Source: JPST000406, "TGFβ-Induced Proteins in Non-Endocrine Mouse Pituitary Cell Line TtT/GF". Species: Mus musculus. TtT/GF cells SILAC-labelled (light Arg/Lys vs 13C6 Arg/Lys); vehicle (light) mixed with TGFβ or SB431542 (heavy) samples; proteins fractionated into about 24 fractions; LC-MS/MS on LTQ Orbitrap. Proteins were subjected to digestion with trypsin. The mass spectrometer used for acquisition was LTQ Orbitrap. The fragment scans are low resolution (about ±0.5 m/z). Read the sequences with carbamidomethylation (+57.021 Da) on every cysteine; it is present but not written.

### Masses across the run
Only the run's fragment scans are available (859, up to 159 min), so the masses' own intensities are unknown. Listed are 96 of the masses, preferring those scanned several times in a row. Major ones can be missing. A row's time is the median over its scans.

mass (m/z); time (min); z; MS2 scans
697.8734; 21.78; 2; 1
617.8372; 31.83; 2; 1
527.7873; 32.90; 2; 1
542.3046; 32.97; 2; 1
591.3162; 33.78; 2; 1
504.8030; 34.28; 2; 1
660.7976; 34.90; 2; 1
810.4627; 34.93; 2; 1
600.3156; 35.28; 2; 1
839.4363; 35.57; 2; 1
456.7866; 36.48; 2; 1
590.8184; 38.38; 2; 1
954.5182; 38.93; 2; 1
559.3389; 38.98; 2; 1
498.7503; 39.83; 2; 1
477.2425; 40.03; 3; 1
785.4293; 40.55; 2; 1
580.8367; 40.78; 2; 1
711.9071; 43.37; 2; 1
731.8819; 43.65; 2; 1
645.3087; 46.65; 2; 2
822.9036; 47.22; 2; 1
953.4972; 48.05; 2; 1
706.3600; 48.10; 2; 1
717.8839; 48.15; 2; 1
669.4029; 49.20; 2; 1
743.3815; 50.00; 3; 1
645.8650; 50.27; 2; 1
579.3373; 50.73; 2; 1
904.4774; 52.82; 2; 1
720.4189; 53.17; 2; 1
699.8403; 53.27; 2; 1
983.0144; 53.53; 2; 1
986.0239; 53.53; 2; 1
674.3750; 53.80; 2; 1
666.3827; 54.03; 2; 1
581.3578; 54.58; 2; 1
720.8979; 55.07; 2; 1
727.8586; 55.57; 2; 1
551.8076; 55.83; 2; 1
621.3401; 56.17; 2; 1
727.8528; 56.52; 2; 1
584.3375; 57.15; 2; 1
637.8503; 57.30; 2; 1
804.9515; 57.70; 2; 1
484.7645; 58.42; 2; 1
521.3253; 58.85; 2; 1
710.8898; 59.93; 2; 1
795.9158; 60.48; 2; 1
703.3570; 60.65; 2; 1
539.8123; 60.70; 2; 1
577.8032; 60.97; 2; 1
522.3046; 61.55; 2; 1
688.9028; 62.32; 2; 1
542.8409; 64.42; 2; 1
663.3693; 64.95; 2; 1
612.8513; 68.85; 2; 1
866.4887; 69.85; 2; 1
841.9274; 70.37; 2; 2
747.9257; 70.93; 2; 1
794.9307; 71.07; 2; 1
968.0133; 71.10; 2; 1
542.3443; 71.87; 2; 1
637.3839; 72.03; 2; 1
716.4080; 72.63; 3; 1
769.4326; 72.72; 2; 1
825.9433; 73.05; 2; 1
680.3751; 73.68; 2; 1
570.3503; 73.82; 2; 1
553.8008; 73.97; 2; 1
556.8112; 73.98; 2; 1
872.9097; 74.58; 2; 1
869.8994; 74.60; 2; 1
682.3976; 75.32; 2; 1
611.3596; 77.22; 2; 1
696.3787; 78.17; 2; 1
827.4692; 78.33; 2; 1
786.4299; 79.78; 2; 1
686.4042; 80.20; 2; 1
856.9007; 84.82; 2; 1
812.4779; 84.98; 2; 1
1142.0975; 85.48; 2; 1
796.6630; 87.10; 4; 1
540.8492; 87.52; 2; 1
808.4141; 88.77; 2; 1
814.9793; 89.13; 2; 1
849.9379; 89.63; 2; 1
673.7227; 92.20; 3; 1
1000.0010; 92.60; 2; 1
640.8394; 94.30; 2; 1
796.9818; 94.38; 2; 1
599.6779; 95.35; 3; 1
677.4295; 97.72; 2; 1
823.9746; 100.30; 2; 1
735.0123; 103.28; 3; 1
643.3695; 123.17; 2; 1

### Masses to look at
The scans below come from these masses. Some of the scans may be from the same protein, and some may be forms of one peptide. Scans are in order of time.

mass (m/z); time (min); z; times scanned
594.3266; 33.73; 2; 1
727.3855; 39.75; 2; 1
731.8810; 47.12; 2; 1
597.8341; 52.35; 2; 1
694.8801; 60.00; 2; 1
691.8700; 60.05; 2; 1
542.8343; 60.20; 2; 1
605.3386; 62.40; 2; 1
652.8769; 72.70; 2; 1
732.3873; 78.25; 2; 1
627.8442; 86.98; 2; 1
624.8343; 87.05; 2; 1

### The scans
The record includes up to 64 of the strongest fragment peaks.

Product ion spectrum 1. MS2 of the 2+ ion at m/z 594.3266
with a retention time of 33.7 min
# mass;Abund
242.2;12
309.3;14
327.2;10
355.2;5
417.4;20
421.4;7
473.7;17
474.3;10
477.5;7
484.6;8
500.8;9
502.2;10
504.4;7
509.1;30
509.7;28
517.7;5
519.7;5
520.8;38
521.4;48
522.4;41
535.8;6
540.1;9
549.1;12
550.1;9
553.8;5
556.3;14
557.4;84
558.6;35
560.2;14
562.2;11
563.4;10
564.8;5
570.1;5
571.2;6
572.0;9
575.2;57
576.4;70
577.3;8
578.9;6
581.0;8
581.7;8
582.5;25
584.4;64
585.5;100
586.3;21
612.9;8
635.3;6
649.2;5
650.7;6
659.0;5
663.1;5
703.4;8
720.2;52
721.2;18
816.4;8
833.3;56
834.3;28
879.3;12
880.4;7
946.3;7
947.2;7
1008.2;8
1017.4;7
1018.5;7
Top hit: AVAILCNHQR[Label:13C(6)]
Estimated confidence: 0.99
Source protein: DNA topoisomerase 1 (Top1, Q04750)
Peak assignments: precursor-18(2+) 585.5, y6 833.3, y5 720.2, y8(2+) 509.1, y6 isotope 834.3, y6(2+) 417.4, y5 isotope 721.2, y7(2+) 473.7, y4 560.2, b8 879.3, a4 327.2, y7 946.3, b8 isotope 880.4, y8 1017.4, b4 355.2

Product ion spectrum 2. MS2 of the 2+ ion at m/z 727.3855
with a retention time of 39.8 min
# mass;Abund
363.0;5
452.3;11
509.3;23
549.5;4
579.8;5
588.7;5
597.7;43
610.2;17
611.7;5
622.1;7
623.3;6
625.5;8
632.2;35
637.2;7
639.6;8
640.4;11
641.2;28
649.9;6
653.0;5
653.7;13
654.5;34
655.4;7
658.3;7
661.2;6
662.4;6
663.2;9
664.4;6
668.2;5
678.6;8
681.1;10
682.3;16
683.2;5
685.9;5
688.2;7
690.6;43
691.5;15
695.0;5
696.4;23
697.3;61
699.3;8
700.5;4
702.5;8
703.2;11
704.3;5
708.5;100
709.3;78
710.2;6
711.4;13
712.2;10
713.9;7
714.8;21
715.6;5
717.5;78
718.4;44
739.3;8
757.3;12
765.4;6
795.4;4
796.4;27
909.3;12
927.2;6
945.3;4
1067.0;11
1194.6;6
Top hit: ATSPSTLVSTGPSSR[Label:13C(6)]
Estimated confidence: 0.99
Source protein: Microtubule-associated protein 4 (Map4, P27546)
Peak assignments: y7 697.3, y12(2+) 597.7, y8 796.4, y5 509.3, y6 610.2, b8 757.3, y9 909.3, y4 452.3, b7-18 640.4, b8-18 739.3, b7 658.3, y12 1194.6, b10 945.3

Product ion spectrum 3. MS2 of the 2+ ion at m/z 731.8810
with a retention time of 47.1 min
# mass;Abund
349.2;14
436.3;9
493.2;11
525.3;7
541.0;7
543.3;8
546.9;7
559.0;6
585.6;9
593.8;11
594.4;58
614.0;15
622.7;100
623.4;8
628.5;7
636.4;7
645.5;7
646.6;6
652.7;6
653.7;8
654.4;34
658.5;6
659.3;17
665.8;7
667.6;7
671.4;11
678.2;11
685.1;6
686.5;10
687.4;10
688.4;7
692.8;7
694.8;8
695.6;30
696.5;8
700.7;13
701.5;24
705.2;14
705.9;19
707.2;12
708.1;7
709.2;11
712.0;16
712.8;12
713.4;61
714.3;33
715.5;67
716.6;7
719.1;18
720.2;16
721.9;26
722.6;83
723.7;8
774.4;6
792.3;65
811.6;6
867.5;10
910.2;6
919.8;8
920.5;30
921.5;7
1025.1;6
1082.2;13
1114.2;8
Top hit: AFGPGLQGGNAGSPAR[Label:13C(6)]
Estimated confidence: 0.99
Source protein: Filamin-A (Flna, Q8BTM8)
Peak assignments: y14(2+) 622.7, precursor-18(2+) 722.6, y9 792.3, y13(2+) 594.4, b7-17 654.4, y10 920.5, y3 349.2, y7 678.2, b7 671.4, y5 493.2, y4 436.3, b6 543.3, b6-18 525.3, y10 isotope 921.5, y9-18 774.4

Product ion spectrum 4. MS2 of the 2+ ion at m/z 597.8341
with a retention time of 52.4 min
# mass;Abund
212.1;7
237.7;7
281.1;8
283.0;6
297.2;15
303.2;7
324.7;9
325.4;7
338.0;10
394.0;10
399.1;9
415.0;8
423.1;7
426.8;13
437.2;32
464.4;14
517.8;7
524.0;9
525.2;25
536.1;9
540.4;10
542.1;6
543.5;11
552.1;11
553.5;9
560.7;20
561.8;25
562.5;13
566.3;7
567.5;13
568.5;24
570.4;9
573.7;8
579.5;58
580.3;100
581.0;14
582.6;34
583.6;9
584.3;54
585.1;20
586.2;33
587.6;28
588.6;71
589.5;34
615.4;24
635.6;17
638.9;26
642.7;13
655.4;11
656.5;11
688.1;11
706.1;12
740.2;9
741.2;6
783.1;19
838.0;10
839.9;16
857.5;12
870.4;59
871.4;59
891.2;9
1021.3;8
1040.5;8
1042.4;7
Top hit: GPGLSQAFVGQK[Label:13C(6)]
Estimated confidence: 0.99
Source protein: Filamin-C (Flnc, Q8VHX6)
Peak assignments: precursor-18(2+) 588.6, y8 870.4, y5 584.3, y4 437.2, y5 isotope 585.1, a4 297.2, b9 857.5, y6 655.4, y3 338.0, b5-18 394.0, b8-18 740.2, y10 1040.5, y2 281.1, y5-18 566.3, b11 1042.4, b3 212.1

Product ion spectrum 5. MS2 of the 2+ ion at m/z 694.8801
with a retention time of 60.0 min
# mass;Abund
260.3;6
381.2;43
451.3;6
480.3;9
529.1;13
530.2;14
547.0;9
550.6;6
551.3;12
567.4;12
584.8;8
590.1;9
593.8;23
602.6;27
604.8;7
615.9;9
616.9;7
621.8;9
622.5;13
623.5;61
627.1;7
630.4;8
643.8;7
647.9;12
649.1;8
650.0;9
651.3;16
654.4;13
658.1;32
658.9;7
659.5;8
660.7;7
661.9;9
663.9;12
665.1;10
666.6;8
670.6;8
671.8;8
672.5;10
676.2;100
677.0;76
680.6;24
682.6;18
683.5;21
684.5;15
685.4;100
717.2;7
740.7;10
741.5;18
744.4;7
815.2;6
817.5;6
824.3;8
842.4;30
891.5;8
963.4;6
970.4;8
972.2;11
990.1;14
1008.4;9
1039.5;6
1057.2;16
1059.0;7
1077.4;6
Top hit: ALFSQTSSSVSLR[Label:13C(6)]
Estimated confidence: 0.99
Source protein: Laminin subunit alpha-5 (Lama5, Q61001)
Peak assignments: precursor-18(2+) 685.4, y3 381.2, y8 842.4, y7 741.5, b5-17 530.2, y6 654.4, y5 567.4, y4 480.3, b10 1008.4, y9 970.4, y12(2+) 659.5, b6-18 630.4, b9-18 891.5, y10-18 1039.5

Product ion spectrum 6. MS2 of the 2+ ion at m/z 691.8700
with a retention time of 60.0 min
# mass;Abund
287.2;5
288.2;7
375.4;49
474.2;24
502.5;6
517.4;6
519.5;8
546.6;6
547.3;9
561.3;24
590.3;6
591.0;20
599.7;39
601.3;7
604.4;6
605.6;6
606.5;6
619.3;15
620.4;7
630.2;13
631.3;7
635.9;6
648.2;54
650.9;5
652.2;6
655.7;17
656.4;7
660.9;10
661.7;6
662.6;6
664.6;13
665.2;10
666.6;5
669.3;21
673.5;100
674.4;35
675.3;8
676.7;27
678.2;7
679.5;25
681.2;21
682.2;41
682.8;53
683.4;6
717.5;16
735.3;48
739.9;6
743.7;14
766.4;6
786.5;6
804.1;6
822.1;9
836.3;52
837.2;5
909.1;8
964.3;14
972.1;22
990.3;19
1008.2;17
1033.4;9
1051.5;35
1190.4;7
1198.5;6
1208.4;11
Relative to scan 5, this peptide measures about 6.02 Da lighter. Moved by the same mass: that scan's y4 to 474.2, y5 to 561.3, y6 to 648.2, y7 to 735.3, y8 to 836.3.
Top hit: ALFSQTSSSVSLR
Estimated confidence: 0.99
Source protein: Laminin subunit alpha-5 (Lama5, Q61001)
Peak assignments: y6 648.2, precursor-18(2+) 682.8, y8 836.3, y7 735.3, y11(2+) 599.7, y10 1051.5, y4 474.2, y5 561.3, b10-18 990.3, y9 964.3, b6-18 or y6-18 630.2, b12 1208.4, b5 547.3, y10-18 1033.4, b8 822.1, y12(2+) 656.4, b12-18 1190.4, y2 288.2, y11 1198.5, y8 isotope 837.2

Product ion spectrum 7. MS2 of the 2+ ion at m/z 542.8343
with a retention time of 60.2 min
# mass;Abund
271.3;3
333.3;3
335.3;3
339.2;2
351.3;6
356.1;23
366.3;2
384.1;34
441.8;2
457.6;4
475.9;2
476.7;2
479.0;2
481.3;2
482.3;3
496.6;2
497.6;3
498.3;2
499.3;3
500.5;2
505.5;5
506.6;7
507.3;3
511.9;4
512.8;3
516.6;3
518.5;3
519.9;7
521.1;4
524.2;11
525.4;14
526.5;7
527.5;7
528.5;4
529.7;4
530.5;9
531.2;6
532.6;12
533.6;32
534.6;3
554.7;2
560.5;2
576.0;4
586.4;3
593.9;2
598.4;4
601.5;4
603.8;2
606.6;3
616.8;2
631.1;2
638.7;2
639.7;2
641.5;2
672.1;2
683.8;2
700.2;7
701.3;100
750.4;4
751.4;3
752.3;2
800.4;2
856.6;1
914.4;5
Top hit: GIGGVPGVLGPR[Label:13C(6)]
Estimated confidence: 0.40
Source protein: Collagen alpha-1(VIII) chain (Col8a1, Q00780), if the peptide is right
Peak assignments: y7 701.3, b5 384.1, precursor-18(2+) 533.6, a5 356.1, y10 914.4, b9 750.4, y3 335.3, b6 481.3, y8 800.4

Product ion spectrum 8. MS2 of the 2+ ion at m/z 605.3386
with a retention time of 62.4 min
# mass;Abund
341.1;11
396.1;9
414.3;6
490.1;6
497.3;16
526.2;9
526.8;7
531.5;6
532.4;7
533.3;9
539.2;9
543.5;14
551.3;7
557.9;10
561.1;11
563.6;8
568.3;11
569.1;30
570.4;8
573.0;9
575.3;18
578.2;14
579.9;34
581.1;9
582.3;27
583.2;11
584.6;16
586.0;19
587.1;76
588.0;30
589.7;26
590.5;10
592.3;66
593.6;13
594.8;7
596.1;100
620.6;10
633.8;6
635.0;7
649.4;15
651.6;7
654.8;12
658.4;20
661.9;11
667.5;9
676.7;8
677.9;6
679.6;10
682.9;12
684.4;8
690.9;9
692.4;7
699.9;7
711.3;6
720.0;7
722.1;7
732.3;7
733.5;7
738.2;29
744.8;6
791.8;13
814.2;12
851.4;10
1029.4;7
Top hit: NPFLAAVTTNR[Label:13C(6)]
Estimated confidence: 0.99
Source protein: NADPH--cytochrome P450 reductase (Por, P37040)
Peak assignments: y7 738.2, y4 497.3, y5-18 578.2, b8 814.2, b3-18 341.1, y8 851.4, y3 396.1, b10 1029.4

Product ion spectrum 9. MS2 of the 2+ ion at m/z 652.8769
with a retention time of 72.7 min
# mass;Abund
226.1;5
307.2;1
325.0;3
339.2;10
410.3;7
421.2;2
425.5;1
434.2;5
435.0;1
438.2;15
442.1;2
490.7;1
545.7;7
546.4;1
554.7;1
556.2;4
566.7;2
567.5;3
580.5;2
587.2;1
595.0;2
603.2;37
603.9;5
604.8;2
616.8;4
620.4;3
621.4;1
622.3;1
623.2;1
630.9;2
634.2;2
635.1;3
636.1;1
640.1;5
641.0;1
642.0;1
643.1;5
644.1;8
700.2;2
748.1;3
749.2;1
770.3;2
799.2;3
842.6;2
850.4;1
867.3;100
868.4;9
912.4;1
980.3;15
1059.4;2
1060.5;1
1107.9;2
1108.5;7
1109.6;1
Top hit: VPQLPITNFNR[Label:13C(6)]
Estimated confidence: 0.99
Source protein: Filamin-C (Flnc, Q8VHX6)
Peak assignments: y7 867.3, y10(2+) 603.2, y8 980.3, b4 438.2, y7 isotope 868.4, precursor-18(2+) 644.1, y9 1108.5, a4 410.3, y9-18(2+) 545.7, y7(2+) 434.2, y5-17 640.1, y4 556.2, a6 620.4, b3 325.0, y3 442.1, y5-17 isotope 641.0, y9 isotope 1109.6

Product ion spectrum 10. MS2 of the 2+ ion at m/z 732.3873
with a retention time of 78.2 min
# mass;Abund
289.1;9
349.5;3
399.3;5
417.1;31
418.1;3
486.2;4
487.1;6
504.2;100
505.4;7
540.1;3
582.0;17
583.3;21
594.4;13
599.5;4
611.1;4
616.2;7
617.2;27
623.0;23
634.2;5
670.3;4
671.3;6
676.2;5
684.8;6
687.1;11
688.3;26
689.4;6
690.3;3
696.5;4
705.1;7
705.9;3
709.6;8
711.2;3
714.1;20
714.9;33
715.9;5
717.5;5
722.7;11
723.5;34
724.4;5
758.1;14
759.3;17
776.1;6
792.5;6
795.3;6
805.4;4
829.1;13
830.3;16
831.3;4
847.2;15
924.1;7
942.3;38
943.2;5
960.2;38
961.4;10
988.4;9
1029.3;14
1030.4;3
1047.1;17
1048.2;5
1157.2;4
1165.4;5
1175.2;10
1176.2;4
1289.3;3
Top hit: AFSVASAAAALSQNR
Estimated confidence: 0.99
Source protein: Dolichyl-diphosphooligosaccharide--protein glycosyltransferase subunit 2 (Rpn2, Q9DBG6)
Peak assignments: y4 504.2, b11 960.2, b11-18 942.3, precursor-18(2+) 723.5, y3 417.1, y5 617.2, y6 688.3, y7 759.3, y8 830.3, b10 847.2, b9-18 758.1, b12-18 1029.3, b10-18 829.1, b8-18 687.1, y10 988.4, y2 289.1, b8 705.1, y4 isotope 505.4, b7-18 616.2, y6 isotope 689.4, b9 776.1, y4-17 487.1, y6-17 671.3, b11-18 isotope 943.2, b7 634.2, y6-18 670.3, y8 isotope 831.3, y3 isotope 418.1, b14 1289.3, b8 isotope 705.9, b12-18 isotope 1030.4

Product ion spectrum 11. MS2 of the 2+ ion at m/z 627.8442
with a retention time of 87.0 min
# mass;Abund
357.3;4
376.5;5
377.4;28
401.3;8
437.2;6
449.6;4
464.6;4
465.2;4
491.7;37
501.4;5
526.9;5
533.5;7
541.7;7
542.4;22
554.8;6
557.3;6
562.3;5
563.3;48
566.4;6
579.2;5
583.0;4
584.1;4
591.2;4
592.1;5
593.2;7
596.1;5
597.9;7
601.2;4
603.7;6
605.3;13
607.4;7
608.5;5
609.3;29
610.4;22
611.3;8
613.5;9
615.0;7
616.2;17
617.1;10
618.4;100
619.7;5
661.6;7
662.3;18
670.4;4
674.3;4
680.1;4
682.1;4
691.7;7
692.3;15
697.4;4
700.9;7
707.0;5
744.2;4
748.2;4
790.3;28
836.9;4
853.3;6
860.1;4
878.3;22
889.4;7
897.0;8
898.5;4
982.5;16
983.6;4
Top hit: FSMVQVWPVR[Label:13C(6)]
Estimated confidence: 0.98
Source protein: V-type proton ATPase catalytic subunit A (Atp6v1a, P50516)
Peak assignments: precursor-18(2+) 618.4, y4 563.3, y3 377.4, y6 790.3, b7 878.3, y5 662.3, b6 692.3, y7 889.4, b5 593.2, a4 437.2, b6-18 674.3, b4 465.2

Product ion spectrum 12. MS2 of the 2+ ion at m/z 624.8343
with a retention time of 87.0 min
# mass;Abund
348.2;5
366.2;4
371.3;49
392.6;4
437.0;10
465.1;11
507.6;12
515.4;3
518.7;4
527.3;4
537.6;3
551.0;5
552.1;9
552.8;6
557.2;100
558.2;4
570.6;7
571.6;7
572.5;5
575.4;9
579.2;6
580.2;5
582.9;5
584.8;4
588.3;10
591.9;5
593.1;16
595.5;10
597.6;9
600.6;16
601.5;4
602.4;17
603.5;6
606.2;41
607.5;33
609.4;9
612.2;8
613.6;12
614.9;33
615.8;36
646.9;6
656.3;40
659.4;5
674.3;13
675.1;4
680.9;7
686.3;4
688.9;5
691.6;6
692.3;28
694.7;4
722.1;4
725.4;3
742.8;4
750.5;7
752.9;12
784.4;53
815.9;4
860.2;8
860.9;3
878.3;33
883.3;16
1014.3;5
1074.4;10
Against scan 11, the neutral mass is about 6.02 Da lighter. Shared peaks include that scan's b4, b5, b6 and b7. Moved by the same mass: scan 11's y3 to 371.3, y4 to 557.2, y5 to 656.3, y6 to 784.4, y7 to 883.3.
Top hit: FSMVQVWPVR
Estimated confidence: 0.99
Source protein: V-type proton ATPase catalytic subunit A (Atp6v1a, P50516)
Peak assignments: y4 557.2, y6 784.4, y3 371.3, y5 656.3, precursor-18(2+) 615.8, b7 878.3, b6 692.3, y7 883.3, b5 593.1, b6-18 674.3, y8(2+) 507.6, b4 465.1, b9 1074.4, a4 437.0, y4 isotope 558.2, b3 366.2

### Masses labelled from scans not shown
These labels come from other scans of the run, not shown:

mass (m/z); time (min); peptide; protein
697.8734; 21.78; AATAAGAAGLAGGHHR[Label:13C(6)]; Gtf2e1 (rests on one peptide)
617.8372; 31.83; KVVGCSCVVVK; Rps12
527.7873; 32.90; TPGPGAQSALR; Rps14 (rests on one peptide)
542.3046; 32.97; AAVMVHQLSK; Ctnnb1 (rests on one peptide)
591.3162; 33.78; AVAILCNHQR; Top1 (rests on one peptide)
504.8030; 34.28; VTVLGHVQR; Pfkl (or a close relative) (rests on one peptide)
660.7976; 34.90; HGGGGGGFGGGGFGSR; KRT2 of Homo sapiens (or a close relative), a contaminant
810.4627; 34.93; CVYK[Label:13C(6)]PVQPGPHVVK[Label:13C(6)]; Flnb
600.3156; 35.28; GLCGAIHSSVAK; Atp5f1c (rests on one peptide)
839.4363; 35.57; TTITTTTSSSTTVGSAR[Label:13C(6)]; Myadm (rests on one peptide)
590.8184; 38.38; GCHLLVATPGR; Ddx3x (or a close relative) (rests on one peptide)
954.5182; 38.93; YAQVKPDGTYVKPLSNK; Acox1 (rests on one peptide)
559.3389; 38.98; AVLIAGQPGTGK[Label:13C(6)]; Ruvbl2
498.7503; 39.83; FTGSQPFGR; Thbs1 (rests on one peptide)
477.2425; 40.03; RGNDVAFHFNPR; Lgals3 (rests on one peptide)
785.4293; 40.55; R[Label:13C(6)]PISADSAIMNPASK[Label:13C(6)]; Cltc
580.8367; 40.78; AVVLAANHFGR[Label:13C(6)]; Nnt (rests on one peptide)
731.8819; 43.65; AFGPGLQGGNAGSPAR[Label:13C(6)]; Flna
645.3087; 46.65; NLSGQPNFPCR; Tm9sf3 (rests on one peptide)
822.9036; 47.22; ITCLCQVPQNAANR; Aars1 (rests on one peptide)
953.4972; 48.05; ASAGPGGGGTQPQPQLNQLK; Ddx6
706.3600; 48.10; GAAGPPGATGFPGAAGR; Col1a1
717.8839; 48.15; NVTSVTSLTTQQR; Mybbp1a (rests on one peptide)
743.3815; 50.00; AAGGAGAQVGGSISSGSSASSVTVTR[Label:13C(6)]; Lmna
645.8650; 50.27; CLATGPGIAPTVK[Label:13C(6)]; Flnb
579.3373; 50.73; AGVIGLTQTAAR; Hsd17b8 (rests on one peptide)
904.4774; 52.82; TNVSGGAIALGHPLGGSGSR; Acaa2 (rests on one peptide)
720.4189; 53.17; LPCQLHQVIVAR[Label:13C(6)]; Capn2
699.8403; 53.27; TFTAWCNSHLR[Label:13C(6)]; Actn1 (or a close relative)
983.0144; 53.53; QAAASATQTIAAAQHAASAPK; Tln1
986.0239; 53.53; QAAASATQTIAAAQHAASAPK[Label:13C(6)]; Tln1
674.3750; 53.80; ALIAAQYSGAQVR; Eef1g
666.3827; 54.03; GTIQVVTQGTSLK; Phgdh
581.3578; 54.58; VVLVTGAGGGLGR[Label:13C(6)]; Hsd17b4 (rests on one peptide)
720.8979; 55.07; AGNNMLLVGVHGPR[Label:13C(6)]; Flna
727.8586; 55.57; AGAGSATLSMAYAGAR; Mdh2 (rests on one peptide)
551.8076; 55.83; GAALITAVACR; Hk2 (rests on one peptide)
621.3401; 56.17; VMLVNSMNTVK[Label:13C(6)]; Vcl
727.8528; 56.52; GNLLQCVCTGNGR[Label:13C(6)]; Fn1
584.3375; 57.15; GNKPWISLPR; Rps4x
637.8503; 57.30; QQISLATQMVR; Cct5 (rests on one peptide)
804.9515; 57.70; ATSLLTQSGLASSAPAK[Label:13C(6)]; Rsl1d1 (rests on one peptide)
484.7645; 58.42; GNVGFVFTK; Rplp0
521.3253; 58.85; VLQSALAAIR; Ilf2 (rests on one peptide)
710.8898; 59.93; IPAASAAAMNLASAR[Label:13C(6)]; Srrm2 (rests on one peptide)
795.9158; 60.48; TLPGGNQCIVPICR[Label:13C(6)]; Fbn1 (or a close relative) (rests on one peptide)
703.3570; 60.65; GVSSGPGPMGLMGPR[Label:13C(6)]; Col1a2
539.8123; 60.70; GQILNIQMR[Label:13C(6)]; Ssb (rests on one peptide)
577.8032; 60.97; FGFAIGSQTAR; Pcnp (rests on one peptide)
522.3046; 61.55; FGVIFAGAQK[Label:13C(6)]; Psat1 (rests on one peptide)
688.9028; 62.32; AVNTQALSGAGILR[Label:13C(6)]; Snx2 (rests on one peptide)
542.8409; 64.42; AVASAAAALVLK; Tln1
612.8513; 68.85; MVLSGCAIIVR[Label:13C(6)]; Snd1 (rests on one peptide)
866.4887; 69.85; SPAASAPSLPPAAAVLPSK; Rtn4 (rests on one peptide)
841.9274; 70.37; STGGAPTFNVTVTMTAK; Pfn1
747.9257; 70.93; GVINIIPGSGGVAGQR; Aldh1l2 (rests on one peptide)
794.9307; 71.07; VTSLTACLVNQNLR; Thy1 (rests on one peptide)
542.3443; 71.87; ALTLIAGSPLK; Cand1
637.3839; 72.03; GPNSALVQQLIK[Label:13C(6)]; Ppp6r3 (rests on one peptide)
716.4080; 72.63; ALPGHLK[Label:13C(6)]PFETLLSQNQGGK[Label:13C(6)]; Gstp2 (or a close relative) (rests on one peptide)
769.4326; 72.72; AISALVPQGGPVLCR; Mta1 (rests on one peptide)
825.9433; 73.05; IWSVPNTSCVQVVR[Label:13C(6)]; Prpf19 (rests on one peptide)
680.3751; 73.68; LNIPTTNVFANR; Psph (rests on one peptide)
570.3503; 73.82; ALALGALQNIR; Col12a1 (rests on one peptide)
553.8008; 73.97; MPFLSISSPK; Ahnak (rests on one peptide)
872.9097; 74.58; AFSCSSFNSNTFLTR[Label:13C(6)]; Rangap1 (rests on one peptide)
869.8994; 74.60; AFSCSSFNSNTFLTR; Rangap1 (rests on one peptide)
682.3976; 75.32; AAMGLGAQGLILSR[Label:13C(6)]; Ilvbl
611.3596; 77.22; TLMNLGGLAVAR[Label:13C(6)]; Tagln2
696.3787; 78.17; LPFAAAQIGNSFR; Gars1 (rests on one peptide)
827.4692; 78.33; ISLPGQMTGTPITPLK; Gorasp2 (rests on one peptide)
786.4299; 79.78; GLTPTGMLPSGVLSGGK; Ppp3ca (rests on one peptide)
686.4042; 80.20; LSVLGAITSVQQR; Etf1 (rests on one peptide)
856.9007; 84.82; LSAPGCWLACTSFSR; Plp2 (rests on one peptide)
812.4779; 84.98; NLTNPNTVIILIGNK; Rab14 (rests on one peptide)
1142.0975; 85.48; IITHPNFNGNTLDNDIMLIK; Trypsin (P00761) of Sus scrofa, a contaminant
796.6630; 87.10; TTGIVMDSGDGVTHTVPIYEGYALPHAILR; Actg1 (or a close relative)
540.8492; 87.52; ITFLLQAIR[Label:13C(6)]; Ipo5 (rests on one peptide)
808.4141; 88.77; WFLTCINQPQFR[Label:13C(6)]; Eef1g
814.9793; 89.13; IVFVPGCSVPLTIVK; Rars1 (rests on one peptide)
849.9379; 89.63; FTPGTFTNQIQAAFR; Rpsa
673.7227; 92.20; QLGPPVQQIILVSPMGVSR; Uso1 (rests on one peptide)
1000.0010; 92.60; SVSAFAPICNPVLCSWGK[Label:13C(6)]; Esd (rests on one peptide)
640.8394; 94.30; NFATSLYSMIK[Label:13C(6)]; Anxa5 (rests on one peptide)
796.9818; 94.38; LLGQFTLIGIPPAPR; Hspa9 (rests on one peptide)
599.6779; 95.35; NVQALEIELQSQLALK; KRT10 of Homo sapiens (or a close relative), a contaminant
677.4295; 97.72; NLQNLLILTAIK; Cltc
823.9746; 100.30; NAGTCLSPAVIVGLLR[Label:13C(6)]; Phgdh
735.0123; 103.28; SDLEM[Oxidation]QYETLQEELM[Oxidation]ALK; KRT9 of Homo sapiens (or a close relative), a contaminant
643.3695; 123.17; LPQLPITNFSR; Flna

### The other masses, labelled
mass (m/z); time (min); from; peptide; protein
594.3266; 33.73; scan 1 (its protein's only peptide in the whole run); AVAILCNHQR[Label:13C(6)]; Top1 (rests on one peptide)
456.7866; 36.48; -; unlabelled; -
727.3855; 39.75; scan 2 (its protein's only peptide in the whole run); ATSPSTLVSTGPSSR[Label:13C(6)]; Map4 (rests on one peptide)
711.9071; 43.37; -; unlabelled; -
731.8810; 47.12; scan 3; AFGPGLQGGNAGSPAR[Label:13C(6)]; Flna
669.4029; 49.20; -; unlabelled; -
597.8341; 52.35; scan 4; GPGLSQAFVGQK[Label:13C(6)]; Flnc
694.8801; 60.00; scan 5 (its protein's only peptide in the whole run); ALFSQTSSSVSLR[Label:13C(6)]; Lama5 (rests on one peptide)
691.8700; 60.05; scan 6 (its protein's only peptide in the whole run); ALFSQTSSSVSLR; Lama5 (rests on one peptide)
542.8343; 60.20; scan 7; GIGGVPGVLGPR[Label:13C(6)] (only a guess); Col8a1, if the peptide is right
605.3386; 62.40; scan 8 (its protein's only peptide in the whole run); NPFLAAVTTNR[Label:13C(6)]; Por (rests on one peptide)
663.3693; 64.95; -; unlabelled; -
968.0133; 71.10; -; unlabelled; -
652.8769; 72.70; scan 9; VPQLPITNFNR[Label:13C(6)]; Flnc
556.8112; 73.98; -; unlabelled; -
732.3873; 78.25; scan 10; AFSVASAAAALSQNR; Rpn2
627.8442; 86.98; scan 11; FSMVQVWPVR[Label:13C(6)]; Atp6v1a
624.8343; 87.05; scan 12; FSMVQVWPVR; Atp6v1a

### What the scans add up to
- Scans 4 and 9: 2 peptides of Filamin-C (Flnc, Q8VHX6). These scans cover residues 174-184 and 2643-2654 of its 2726 residues.